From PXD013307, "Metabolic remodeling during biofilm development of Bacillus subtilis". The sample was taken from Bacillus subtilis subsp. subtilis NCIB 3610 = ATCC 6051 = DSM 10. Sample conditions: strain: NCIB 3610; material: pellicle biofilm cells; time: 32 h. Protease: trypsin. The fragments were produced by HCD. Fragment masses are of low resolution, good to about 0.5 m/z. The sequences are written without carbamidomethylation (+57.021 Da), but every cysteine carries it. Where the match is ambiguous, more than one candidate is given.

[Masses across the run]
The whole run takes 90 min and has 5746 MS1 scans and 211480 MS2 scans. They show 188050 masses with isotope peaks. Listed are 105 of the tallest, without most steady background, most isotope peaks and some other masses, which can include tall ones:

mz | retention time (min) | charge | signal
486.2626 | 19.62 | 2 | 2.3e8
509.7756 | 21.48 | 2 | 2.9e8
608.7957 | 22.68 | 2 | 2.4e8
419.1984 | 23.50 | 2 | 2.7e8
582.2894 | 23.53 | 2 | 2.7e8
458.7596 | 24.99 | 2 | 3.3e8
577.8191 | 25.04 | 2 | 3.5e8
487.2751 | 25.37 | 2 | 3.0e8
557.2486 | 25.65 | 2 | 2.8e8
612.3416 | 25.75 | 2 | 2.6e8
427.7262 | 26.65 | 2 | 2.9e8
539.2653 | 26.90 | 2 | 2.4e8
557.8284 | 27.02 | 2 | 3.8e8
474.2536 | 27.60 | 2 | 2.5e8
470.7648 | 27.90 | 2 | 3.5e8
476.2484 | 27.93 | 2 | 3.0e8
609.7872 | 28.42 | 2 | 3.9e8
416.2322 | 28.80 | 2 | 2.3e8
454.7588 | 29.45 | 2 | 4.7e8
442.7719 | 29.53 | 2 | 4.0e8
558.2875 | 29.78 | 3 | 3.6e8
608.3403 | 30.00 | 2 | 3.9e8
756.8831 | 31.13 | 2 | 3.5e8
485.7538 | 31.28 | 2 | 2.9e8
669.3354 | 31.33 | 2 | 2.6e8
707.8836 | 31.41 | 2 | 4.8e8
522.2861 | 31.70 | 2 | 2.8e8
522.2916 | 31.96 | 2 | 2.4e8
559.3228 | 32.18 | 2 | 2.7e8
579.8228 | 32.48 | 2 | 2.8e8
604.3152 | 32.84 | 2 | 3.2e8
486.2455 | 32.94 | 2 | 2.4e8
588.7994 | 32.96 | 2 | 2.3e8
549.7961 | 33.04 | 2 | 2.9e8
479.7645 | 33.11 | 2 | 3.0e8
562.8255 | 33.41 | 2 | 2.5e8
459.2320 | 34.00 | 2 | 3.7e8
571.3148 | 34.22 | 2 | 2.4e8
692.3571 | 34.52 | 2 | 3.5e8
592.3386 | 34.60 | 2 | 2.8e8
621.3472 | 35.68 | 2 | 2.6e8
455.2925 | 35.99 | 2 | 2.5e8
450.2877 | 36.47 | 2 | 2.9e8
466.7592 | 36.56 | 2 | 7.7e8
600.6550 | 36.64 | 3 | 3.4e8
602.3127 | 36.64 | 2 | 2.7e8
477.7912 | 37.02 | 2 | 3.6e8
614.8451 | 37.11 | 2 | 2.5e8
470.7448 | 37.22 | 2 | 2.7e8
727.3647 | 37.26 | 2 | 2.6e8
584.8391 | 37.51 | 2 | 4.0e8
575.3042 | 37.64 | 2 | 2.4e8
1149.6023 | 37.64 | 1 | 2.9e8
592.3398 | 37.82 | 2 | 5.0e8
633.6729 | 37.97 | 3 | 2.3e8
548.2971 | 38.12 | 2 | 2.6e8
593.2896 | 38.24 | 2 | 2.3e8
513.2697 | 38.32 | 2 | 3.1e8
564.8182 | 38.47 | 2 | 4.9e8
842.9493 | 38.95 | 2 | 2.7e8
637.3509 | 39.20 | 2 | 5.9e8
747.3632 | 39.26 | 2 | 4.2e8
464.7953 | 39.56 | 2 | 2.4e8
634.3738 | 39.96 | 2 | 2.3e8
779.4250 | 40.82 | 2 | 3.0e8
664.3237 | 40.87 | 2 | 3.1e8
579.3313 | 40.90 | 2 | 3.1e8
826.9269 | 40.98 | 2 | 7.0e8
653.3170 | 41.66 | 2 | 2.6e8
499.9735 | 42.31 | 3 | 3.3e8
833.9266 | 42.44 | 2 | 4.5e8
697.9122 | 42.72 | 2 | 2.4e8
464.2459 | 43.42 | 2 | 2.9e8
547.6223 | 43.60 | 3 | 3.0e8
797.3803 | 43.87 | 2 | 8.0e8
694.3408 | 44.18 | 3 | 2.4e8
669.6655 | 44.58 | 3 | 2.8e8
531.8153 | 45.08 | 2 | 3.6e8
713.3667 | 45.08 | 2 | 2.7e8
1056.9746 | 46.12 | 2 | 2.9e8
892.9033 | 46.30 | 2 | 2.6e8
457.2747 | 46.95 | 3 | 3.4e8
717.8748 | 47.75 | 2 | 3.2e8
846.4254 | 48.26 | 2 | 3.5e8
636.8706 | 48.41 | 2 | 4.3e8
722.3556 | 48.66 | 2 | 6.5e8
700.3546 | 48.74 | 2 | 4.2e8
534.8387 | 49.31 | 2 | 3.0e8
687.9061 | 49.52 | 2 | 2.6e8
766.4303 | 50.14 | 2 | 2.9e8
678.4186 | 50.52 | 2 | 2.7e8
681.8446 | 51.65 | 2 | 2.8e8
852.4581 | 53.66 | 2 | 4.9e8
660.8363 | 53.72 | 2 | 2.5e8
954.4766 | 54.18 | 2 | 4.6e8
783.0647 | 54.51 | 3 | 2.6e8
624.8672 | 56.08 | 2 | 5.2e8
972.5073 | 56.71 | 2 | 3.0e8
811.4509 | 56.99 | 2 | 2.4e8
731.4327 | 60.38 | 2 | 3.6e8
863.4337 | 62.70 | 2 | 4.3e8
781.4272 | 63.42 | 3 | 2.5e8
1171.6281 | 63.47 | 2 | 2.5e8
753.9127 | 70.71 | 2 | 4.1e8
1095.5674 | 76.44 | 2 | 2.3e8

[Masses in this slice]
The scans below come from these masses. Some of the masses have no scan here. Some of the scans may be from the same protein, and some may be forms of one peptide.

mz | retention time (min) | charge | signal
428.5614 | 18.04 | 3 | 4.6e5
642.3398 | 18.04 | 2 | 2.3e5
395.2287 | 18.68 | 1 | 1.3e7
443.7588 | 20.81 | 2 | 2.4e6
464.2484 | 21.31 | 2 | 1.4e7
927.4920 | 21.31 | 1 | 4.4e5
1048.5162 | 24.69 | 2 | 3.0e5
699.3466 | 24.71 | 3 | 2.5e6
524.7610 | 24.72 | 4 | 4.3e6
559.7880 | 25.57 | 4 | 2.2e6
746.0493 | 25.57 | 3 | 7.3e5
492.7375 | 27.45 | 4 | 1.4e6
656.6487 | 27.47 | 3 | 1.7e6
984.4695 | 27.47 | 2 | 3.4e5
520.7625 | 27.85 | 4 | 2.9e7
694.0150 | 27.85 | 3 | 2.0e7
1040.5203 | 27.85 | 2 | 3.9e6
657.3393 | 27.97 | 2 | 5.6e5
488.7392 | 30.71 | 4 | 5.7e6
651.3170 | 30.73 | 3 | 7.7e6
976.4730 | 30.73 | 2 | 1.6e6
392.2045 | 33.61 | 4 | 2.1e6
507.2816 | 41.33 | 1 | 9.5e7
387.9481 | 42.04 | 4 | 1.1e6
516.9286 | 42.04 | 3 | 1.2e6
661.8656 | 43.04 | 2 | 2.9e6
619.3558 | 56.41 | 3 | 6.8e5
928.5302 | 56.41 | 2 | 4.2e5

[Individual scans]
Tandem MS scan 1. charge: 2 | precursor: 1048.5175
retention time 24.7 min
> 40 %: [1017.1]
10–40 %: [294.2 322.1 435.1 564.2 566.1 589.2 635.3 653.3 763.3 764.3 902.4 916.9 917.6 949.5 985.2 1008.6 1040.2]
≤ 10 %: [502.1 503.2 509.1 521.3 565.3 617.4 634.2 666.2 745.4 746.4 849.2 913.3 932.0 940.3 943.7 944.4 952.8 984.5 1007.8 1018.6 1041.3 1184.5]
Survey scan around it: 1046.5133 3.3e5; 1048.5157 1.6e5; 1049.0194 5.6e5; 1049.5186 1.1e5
Explained peaks: y2 294.2 | y4 509.1 | y5 566.1 | y6 653.3 | y8 913.3 | y18^2+ 984.5 | b5 521.3 | b6 634.2 | b7 763.3 | b5-H2O 503.2 | b7-H2O 745.4 | precursor-NH3^2+ 1040.2
Putative IDs:
- KAPSHLEPAHDFISGSQM(+15.99)K: 99%
Protein: Uncharacterized protein YuaE (yuaE, O32078)

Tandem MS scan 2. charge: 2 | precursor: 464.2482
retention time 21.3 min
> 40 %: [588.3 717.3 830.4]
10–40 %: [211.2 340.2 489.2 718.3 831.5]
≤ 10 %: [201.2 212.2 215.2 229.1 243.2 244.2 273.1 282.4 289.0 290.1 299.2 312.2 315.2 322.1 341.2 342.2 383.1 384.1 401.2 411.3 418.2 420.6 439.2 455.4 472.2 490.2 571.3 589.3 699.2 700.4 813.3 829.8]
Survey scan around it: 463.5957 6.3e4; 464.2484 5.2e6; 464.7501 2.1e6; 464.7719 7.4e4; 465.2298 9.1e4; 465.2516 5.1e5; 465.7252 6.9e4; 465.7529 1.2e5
Explained peaks: y2 290.1 | y3 418.2 | y4 489.2 | y5 588.3 | y6 717.3 | y7 830.4 | b2 211.2 | b3 340.2 | b4 439.2 | y2-NH3 273.1 | y3-NH3 401.2 | y4-NH3 472.2 | y6-H2O 699.2 | a4 411.3 | precursor-H2O^2+ 455.4 | y4 isotope 490.2 | y5 isotope 589.3 | y6 isotope 718.3 | y7 isotope 831.5
Putative IDs:
- PLEVAQDR: 99%
Protein: Uncharacterized protein YuaE (yuaE, O32078)

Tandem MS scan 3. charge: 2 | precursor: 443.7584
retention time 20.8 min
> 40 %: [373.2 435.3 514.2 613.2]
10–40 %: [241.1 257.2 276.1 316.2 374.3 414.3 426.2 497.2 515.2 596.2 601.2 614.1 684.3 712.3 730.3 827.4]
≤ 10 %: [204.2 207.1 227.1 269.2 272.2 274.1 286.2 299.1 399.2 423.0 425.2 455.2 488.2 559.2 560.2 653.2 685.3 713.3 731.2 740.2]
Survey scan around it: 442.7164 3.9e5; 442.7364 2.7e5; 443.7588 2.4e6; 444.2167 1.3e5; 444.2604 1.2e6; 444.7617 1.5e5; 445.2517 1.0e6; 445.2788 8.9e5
Explained peaks: y2 274.1 | y3 373.2 | y4 488.2 | y5 601.2 | y6 730.3 | b2 286.2 | b3 399.2 | b4 514.2 | b5 613.2 | b6 712.3 | b4-NH3 497.2 | b5-NH3 596.2 | a6 684.3 | y3 isotope 374.3 | b4 isotope 515.2 | b5 isotope 614.1 | b6 isotope 713.3 | y6 isotope 731.2
Putative IDs:
- RELDVVR: 99%
Protein: Uncharacterized protein YuaE (yuaE, O32078)

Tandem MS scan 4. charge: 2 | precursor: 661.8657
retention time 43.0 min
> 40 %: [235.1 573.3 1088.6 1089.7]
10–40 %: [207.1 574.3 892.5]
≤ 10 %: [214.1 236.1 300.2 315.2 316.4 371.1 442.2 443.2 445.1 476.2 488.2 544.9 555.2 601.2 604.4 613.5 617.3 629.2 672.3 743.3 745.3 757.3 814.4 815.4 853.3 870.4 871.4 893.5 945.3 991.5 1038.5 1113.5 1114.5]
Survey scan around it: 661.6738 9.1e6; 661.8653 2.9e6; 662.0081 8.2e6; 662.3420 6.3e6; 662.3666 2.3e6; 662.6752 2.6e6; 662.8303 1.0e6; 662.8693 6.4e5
Explained peaks: y4 488.2 | y5 617.3 | y6 745.3 | y7 892.5 | y8 991.5 | y9 1088.6 | y9^2+ 544.9 | y10^2+ 613.5 | b2 235.1 | y5-H2O^2+ 300.2 | y10-H2O^2+ 604.4 | b3-NH3 315.2 | a2 207.1 | y7 isotope 893.5 | y9 isotope 1089.7
Putative IDs:
- PHPVFQELTVR: 99%
Protein: Uncharacterized protein YuaE (yuaE, O32078)

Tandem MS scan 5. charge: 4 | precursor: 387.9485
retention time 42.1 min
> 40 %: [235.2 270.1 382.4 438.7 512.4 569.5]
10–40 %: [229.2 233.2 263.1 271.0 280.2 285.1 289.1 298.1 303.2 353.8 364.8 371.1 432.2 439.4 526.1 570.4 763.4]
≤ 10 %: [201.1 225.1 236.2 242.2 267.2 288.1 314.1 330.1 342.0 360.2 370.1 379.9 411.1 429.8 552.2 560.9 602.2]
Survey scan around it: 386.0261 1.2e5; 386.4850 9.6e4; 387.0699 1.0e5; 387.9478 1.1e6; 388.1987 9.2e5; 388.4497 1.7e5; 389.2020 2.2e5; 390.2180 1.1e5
Explained peaks: y2 303.2 | y3 432.2 | y5^2+ 353.8 | y6 763.4 | y6^2+ 382.4 | y7^2+ 438.7 | y8^2+ 512.4 | y8^3+ 342.0 | b2 298.1 | b3 411.1 | b4 526.1 | y7-H2O^2+ 429.8 | y9-H2O^2+ 560.9 | b2-H2O 280.2 | a2 270.1 | y4 or y9^2+ 569.5
Putative IDs:
- (-17.03)-QWIDFIGHHEKR: 99%
Protein: Uncharacterized protein YuaE (yuaE, O32078)

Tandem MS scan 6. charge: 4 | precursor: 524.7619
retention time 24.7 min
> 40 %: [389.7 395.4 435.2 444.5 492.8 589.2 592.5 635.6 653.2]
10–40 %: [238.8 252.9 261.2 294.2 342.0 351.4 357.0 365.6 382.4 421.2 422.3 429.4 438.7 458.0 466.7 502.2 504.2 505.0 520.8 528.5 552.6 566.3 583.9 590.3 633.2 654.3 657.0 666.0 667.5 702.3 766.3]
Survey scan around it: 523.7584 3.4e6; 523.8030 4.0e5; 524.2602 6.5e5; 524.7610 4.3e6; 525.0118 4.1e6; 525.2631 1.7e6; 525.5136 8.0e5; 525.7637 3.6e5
The same neutral mass as scan 1, in a different charge state and at about the same time. The peaks in common include scan 1's y2, y5 and y6.
Explained peaks: y2 294.2 | y5 566.3 | y6 653.2 | y7 766.3 | y12^2+ 667.5 | y17^3+ 633.2 | b5^2+ 261.2 | b7^2+ 382.4 | b9^2+ 466.7 | b10^3+ 357.0 | b11^2+ 592.5 | b11^3+ 395.4 | b12^2+ 666.0 | b12^3+ 444.5 | b5-NH3 504.2 | y6 isotope 654.3
Putative IDs:
- KAPSHLEPAHDFISGSQM(+15.99)K: 99%
Protein: Uncharacterized protein YuaE (yuaE, O32078)

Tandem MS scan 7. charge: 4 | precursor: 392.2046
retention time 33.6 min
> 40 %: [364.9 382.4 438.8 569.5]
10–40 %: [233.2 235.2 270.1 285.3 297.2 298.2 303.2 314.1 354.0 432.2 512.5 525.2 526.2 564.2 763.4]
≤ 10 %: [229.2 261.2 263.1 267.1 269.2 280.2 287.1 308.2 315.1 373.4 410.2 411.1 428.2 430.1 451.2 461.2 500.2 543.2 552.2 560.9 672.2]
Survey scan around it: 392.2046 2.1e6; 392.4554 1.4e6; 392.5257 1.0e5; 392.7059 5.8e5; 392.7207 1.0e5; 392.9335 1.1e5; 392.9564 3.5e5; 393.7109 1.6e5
Relative to scan 5, the neutral mass is about 17.02 Da heavier. The peaks in common include that scan's y2, y3, y6, y6^2+, y7^2+ and y8^2+. Shifted by that mass: scan 5's b3 to 428.2, b4 to 543.2.
Explained peaks: y2 303.2 | y3 432.2 | y4^2+ 285.3 | y6 763.4 | y6^2+ 382.4 | y7^2+ 438.8 | y8^2+ 512.5 | b3 428.2 | b4 543.2 | y4-NH3 552.2 | y9-H2O^2+ 560.9 | b2-H2O 297.2 | b3-H2O 410.2 | b4-H2O 525.2 | a2 287.1 | y9^2+ or y4 569.5
Putative IDs:
- QWIDFIGHHEKR: 99%
Protein: Uncharacterized protein YuaE (yuaE, O32078)

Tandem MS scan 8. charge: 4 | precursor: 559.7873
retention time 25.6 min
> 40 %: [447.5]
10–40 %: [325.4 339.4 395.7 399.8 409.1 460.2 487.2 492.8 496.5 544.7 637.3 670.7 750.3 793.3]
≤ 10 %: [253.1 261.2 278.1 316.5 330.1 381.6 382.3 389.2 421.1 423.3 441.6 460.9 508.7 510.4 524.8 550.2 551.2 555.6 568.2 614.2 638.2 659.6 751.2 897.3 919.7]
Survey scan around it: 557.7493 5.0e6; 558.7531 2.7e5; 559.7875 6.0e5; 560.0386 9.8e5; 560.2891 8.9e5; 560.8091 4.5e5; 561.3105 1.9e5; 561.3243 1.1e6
Explained peaks: y2 278.1 | y5 550.2 | y6 637.3 | y7 750.3 | y8 897.3 | y12^2+ 659.6 | b6^2+ 339.4 | b7^2+ 395.7 | b8 919.7 | b8^2+ 460.2 | b9^2+ 508.7 | b10^2+ 544.7 | b11^3+ 409.1 | b12^2+ 670.7 | b12^3+ 447.5 | b13^3+ 496.5 | y3-NH3 389.2 | y6 isotope 638.2 | y7 isotope 751.2
Putative IDs:
- RKAPSHLEPAHDFISGSQMK: 99%
Protein: Uncharacterized protein YuaE (yuaE, O32078)

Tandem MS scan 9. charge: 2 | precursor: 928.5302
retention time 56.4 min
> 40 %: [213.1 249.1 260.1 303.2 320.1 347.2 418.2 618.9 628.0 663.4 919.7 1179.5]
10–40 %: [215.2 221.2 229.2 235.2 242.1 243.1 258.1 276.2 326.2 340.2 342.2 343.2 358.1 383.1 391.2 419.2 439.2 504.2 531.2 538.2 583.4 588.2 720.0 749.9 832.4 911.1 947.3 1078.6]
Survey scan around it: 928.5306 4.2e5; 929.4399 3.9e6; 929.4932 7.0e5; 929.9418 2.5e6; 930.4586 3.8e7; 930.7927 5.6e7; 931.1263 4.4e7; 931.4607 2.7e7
Explained peaks: y2 260.1 | y3 347.2 | y4 418.2 | y5 531.2 | y14^2+ 749.9 | b2 243.1 | b3 358.1 | b11^2+ 628.0 | b12^2+ 663.4 | b13^2+ 720.0 | y2-H2O 242.1 | b3-H2O 340.2 | b4-H2O 439.2 | b5-H2O 538.2 | a2 215.2 | precursor-H2O^2+ 919.7 | y4 isotope 419.2
Putative IDs:
- ELDVVREQLTAAIASLK: 90%
Protein: Uncharacterized protein YuaE (yuaE, O32078)

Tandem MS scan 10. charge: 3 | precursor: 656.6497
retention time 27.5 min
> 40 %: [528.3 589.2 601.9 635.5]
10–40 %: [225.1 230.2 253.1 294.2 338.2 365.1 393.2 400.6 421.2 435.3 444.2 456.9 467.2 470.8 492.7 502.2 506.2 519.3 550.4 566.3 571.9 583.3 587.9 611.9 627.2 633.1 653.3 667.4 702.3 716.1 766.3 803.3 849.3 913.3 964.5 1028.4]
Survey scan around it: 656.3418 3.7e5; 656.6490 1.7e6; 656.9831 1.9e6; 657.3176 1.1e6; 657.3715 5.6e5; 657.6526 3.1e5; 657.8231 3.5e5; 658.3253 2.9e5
Relative to scan 6, the neutral mass is about 128.09 Da lighter. The peaks in common include scan 6's y2, y5, y6, y7, y12^2+ and y17^3+. Moved by the same mass, divided by the ion's charge: that scan's b11^2+ to 528.3 (b10^2+ here), b12^2+ to 601.9 (b11^2+ here).
Explained peaks: y2 294.2 | y5 566.3 | y6 653.3 | y7 766.3 | y8 913.3 | y9 1028.4 | y10^2+ 583.3 | y12^2+ 667.4 | y15^3+ 571.9 | y17^3+ 633.1 | b4 393.2 | b5 506.2 | b6 635.5 | b8 803.3 | b9^2+ 470.8 | b10^2+ 528.3 | b11^2+ 601.9 | b13^2+ 702.3 | b10-H2O^2+ 519.3
Putative IDs:
- APSHLEPAHDFISGSQM(+15.99)K: 99%
Protein: Uncharacterized protein YuaE (yuaE, O32078)

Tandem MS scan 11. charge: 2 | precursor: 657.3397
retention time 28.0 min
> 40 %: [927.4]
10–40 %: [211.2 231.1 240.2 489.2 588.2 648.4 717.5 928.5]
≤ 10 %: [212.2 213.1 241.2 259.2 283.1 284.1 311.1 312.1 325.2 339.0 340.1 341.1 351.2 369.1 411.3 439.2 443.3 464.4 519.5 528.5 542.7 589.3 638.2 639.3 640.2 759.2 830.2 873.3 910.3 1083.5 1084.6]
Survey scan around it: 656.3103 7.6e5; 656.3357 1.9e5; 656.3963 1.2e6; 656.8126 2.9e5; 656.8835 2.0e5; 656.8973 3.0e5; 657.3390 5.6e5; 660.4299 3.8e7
Against scan 2, this peptide measures about 386.18 Da heavier. Recurring here: that scan's y4, y5, y6 and y7.
Explained peaks: y4 489.2 | y5 588.2 | y6 717.5 | y7 830.2 | y8 927.4 | y8^2+ 464.4 | y9^2+ 528.5 | b2 259.2 | y8-NH3 910.3 | b3-H2O 369.1 | a2 231.1 | precursor-H2O^2+ 648.4 | y5 isotope 589.3 | y8 isotope 928.5
Putative IDs:
- EEKPLEVAQDR: 99%
Protein: Uncharacterized protein YuaE (yuaE, O32078)

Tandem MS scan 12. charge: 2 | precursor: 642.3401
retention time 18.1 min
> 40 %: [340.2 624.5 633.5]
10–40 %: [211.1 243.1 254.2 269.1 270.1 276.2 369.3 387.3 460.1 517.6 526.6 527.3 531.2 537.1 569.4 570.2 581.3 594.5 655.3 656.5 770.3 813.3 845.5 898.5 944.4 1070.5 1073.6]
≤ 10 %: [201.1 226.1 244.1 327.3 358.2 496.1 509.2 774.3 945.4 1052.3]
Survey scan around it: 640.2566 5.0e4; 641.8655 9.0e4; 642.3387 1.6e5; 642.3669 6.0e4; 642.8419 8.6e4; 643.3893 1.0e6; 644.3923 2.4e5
Against scan 2, this peptide measures about 356.18 Da heavier. The peaks in common include that scan's b2 and b3. Shifted by that mass: that scan's y3 to 774.3 (y6 here), y4 to 845.5 (y7 here), y5 to 944.4 (y8 here), y6 to 1073.6 (y9 here).
Explained peaks: y4 531.2 | y6 774.3 | y7 845.5 | y8 944.4 | y9 1073.6 | b2 211.1 | b3 340.2 | b10^2+ 569.4 | y2-H2O 243.1 | y3-NH3 358.2 | precursor-H2O^2+ 633.5 | y8 isotope 945.4
Putative IDs:
- PLEVAQDRNNK: 99%
Protein: Uncharacterized protein YuaE (yuaE, O32078)

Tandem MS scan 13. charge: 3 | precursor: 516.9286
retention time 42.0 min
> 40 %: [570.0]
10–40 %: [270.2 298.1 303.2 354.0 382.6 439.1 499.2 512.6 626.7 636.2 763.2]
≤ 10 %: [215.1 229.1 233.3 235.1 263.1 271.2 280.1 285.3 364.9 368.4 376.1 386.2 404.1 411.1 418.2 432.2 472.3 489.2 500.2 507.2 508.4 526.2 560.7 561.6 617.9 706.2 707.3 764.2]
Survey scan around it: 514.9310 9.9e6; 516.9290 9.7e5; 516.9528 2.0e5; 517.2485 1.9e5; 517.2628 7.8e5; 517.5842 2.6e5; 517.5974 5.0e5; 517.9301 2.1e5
Same neutral mass as scan 5, at another charge and at about the same time. The peaks in common include scan 5's b3, b4, y2, y3, y6, y6^2+, y7^2+ and y8^2+.
Explained peaks: y2 303.2 | y3 432.2 | y6 763.2 | y6^2+ 382.6 | y7^2+ 439.1 | y8^2+ 512.6 | y9^2+ 570.0 | y10^2+ 626.7 | b2 298.1 | b3 411.1 | b4 526.2 | b2-H2O 280.1 | y6 isotope 764.2
Putative IDs:
- (-17.03)-QWIDFIGHHEKR: 99%
Protein: Uncharacterized protein YuaE (yuaE, O32078)

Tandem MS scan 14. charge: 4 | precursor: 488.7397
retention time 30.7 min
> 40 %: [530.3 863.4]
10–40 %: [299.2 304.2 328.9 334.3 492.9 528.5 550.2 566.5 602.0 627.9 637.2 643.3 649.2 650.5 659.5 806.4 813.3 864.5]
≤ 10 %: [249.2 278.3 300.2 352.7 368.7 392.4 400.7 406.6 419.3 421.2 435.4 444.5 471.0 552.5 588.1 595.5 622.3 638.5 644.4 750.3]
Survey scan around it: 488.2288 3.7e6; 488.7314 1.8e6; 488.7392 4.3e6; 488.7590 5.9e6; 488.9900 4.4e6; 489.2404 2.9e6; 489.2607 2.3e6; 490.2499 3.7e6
Compared with scan 10, this peptide measures about 16.00 Da lighter. The peaks in common include that scan's b9^2+ and b10^2+. Shifted by that mass, divided by the ion's charge: scan 10's y2 to 278.3, y5 to 550.2, y6 to 637.2, y7 to 750.3, y12^2+ to 659.5.
Explained peaks: y2 278.3 | y4 492.9 | y5 550.2 | y6 637.2 | y7 750.3 | y12^2+ 659.5 | y16^3+ 595.5 | y17^3+ 627.9 | b9^2+ 471.0 | b10^2+ 528.5 | b10^3+ 352.7 | y15^3+ or y10-H2O^2+ 566.5 | b11^2+ or y11-H2O^2+ 602.0
Putative IDs:
- APSHLEPAHDFISGSQMK: 99%
Protein: Uncharacterized protein YuaE (yuaE, O32078)

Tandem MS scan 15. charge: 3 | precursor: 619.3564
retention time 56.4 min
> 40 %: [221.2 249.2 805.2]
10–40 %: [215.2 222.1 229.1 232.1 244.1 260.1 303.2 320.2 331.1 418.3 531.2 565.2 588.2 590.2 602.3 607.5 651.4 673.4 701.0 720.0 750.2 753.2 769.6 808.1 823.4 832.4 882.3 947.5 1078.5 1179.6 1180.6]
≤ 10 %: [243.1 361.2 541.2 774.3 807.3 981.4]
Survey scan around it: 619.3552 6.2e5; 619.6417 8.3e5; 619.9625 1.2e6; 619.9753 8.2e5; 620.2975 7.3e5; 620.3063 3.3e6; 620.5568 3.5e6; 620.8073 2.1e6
Same neutral mass as scan 9, in a different charge state and at about the same time. Recurring here: that scan's b2, b13^2+, y2, y4, y5 and y14^2+.
Explained peaks: y2 260.1 | y4 418.3 | y5 531.2 | y6 602.3 | y7 673.4 | y8 774.3 | y12^2+ 651.4 | y14^2+ 750.2 | y15^2+ 807.3 | b2 243.1 | b13^2+ 720.0 | b7-H2O 823.4 | a2 215.2
Putative IDs:
- ELDVVREQLTAAIASLK: 99%
Protein: Uncharacterized protein YuaE (yuaE, O32078)

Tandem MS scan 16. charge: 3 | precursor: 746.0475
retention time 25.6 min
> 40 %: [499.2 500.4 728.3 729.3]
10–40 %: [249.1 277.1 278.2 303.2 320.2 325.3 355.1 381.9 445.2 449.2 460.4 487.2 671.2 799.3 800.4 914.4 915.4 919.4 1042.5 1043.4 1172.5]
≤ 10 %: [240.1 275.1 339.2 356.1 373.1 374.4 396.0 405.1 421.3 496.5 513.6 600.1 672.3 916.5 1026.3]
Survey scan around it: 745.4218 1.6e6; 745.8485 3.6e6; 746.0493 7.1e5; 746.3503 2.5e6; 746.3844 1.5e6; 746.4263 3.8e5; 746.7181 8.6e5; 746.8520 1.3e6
Same neutral mass as scan 8, at another charge and at about the same time. Shared peaks include scan 8's b7^2+, b8, b8^2+ and b13^3+.
Explained peaks: y8^2+ 449.2 | b7^2+ 396.0 | b8 919.4 | b8^2+ 460.4 | b13^3+ 496.5 | b14^2+ 800.4 | b3-NH3 or b6^2+ 339.2
Putative IDs:
- RKAPSHLEPAHDFISGSQMK: 90%
Protein: Uncharacterized protein YuaE (yuaE, O32078)

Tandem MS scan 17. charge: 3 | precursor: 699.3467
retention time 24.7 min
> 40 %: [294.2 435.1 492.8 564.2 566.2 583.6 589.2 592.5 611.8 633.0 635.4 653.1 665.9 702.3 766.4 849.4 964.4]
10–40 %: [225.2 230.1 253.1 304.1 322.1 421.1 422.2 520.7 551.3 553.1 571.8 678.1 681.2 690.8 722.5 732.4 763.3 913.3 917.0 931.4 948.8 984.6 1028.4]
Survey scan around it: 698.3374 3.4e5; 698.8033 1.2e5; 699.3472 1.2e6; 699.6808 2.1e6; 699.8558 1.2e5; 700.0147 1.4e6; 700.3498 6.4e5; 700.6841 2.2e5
The same neutral mass as scan 6, at another charge and at about the same time. Recurring here: that scan's b11^2+, b12^2+, y2, y5, y6, y7 and y17^3+.
Explained peaks: y2 294.2 | y5 566.2 | y6 653.1 | y7 766.4 | y8 913.3 | y9 1028.4 | y10^2+ 583.6 | y15^3+ 571.8 | y17^2+ 948.8 | y17^3+ 633.0 | y18^2+ 984.6 | b7 763.3 | b9 931.4 | b11^2+ 592.5 | b12^2+ 665.9 | b13^2+ 722.5 | b16-H2O^3+ 553.1
Putative IDs:
- KAPSHLEPAHDFISGSQM(+15.99)K: 99%
Protein: Uncharacterized protein YuaE (yuaE, O32078)

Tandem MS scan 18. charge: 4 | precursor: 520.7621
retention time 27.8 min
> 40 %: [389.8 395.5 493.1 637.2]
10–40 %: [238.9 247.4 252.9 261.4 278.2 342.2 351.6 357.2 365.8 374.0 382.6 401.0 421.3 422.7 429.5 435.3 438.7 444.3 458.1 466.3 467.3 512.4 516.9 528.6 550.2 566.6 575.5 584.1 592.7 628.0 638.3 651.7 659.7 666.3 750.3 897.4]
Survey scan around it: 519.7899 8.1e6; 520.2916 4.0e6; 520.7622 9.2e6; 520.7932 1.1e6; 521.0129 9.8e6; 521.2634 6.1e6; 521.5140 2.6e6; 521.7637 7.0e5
Compared with scan 17, this peptide measures about 16.00 Da lighter. The peaks in common include scan 17's b11^2+ and b12^2+. Shifted by that mass: that scan's y2 to 278.2, y5 to 550.2, y6 to 637.2, y7 to 750.3, y8 to 897.4.
Explained peaks: y2 278.2 | y4 493.1 | y5 550.2 | y6 637.2 | y7 750.3 | y8 897.4 | y10^2+ 575.5 | y12^2+ 659.7 | b5^2+ 261.4 | b9^2+ 466.3 | b11^2+ 592.7 | b11^3+ 395.5 | b12^2+ 666.3 | y6 isotope 638.3
Putative IDs:
- KAPSHLEPAHDFISGSQMK: 99%
Protein: Uncharacterized protein YuaE (yuaE, O32078)

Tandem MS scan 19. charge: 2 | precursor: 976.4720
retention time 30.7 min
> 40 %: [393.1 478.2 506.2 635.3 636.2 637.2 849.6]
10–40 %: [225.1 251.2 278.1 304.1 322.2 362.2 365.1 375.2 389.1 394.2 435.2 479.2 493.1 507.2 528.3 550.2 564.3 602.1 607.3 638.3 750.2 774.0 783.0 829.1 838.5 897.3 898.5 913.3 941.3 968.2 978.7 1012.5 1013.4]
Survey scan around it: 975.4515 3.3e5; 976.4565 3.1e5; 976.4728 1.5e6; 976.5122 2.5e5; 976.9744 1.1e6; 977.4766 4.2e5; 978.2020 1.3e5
The same neutral mass as scan 14, in a different charge state and at about the same time. The peaks in common include that scan's b10^2+, y2, y4, y5, y6 and y7.
Explained peaks: y2 278.1 | y4 493.1 | y5 550.2 | y6 637.2 | y7 750.2 | y8 897.3 | y9 1012.5 | b4 393.1 | b5 506.2 | b6 635.3 | b10^2+ 528.3 | b15^2+ 774.0 | y3-NH3 389.1 | b4-H2O 375.2 | a4 365.1 | a5 478.2 | a6 607.3 | b4 isotope 394.2 | b6 isotope 636.2 | y6 isotope 638.3
Putative IDs:
- APSHLEPAHDFISGSQMK: 99%
Protein: Uncharacterized protein YuaE (yuaE, O32078)

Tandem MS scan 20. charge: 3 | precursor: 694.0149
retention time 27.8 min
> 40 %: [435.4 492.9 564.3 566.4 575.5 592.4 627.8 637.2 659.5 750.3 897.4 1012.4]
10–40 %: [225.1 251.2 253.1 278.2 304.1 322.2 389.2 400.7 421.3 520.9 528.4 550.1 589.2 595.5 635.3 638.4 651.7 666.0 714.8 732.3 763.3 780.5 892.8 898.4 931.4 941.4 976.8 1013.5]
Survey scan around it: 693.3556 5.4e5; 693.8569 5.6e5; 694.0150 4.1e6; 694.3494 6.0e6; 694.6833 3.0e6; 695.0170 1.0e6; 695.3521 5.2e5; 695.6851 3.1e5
Same neutral mass as scan 18, in a different charge state and at about the same time. Recurring here: that scan's b12^2+, y2, y5, y6, y7, y8, y10^2+ and y12^2+.
Explained peaks: y2 278.2 | y5 550.1 | y6 637.2 | y7 750.3 | y8 897.4 | y9 1012.4 | y10^2+ 575.5 | y12^2+ 659.5 | y14^2+ 780.5 | y14^3+ 520.9 | y16^3+ 595.5 | y17^2+ 941.4 | y17^3+ 627.8 | y18^2+ 976.8 | b7 763.3 | b9 931.4 | b11^2+ 592.4 | b12^2+ 666.0 | y7-H2O 732.3 | y13-H2O^2+ 714.8 | y3-NH3 or b11-H2O^3+ 389.2 | y15^3+ or y10-H2O^2+ 566.4 | y16^2+ or b17-H2O^2+ 892.8 | y6 isotope 638.4 | y8 isotope 898.4 | y9 isotope 1013.5
Putative IDs:
- KAPSHLEPAHDFISGSQMK: 99%
Protein: Uncharacterized protein YuaE (yuaE, O32078)

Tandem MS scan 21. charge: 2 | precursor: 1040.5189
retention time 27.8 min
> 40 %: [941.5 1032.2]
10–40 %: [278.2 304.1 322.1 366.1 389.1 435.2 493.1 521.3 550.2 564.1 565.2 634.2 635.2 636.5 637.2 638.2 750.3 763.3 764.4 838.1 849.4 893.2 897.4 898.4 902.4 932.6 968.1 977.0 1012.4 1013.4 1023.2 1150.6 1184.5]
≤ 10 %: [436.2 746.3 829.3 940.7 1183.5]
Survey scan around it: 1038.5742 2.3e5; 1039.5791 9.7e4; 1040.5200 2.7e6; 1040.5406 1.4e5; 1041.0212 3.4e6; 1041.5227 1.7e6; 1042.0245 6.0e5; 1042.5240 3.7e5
The same neutral mass as scan 20, in a different charge state and at about the same time. Shared peaks include scan 20's b7, y2, y5, y6, y7, y8 and y9.
Explained peaks: y2 278.2 | y4 493.1 | y5 550.2 | y6 637.2 | y7 750.3 | y8 897.4 | y9 1012.4 | b5 521.3 | b6 634.2 | b7 763.3 | b11 1183.5 | b16^2+ 838.1 | y3-NH3 389.1 | b4-H2O 366.1 | b7-NH3 746.3 | y8 isotope 898.4
Putative IDs:
- KAPSHLEPAHDFISGSQMK: 99%
Protein: Uncharacterized protein YuaE (yuaE, O32078)

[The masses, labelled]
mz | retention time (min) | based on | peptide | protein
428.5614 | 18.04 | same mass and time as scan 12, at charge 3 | PLEVAQDRNNK | yuaE
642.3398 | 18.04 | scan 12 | PLEVAQDRNNK | yuaE
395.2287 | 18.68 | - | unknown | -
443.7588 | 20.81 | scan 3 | RELDVVR | yuaE
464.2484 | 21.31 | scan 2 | PLEVAQDR | yuaE
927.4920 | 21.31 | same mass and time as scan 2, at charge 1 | PLEVAQDR | yuaE
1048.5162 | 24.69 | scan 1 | KAPSHLEPAHDFISGSQM(+15.99)K | yuaE
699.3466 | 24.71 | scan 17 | KAPSHLEPAHDFISGSQM(+15.99)K | yuaE
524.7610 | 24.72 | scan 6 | KAPSHLEPAHDFISGSQM(+15.99)K | yuaE
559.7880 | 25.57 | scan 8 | RKAPSHLEPAHDFISGSQMK | yuaE
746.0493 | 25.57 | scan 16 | RKAPSHLEPAHDFISGSQMK | yuaE
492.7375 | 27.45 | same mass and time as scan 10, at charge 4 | APSHLEPAHDFISGSQM(+15.99)K | yuaE
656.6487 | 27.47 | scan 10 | APSHLEPAHDFISGSQM(+15.99)K | yuaE
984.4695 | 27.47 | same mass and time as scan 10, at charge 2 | APSHLEPAHDFISGSQM(+15.99)K | yuaE
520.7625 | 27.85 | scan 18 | KAPSHLEPAHDFISGSQMK | yuaE
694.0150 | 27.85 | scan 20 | KAPSHLEPAHDFISGSQMK | yuaE
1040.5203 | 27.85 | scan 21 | KAPSHLEPAHDFISGSQMK | yuaE
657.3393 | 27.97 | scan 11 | EEKPLEVAQDR | yuaE
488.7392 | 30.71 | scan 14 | APSHLEPAHDFISGSQMK | yuaE
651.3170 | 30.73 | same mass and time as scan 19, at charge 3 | APSHLEPAHDFISGSQMK | yuaE
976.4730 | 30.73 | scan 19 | APSHLEPAHDFISGSQMK | yuaE
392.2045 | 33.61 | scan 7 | QWIDFIGHHEKR | yuaE
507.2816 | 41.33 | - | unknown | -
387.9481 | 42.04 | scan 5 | (-17.03)-QWIDFIGHHEKR | yuaE
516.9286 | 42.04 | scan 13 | (-17.03)-QWIDFIGHHEKR | yuaE
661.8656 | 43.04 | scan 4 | PHPVFQELTVR | yuaE
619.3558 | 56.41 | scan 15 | ELDVVREQLTAAIASLK | yuaE
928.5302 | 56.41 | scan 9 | ELDVVREQLTAAIASLK | yuaE

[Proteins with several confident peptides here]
- Scans 1, 2, 3, 4, 5, 6, 7, 8, 9, 10, 11, 12, 13, 14, 15, 16, 17, 18, 19, 20 and 21: 10 peptides of Uncharacterized protein YuaE (yuaE, O32078). These scans cover residues 65-116 and 125-147 of its 162 residues.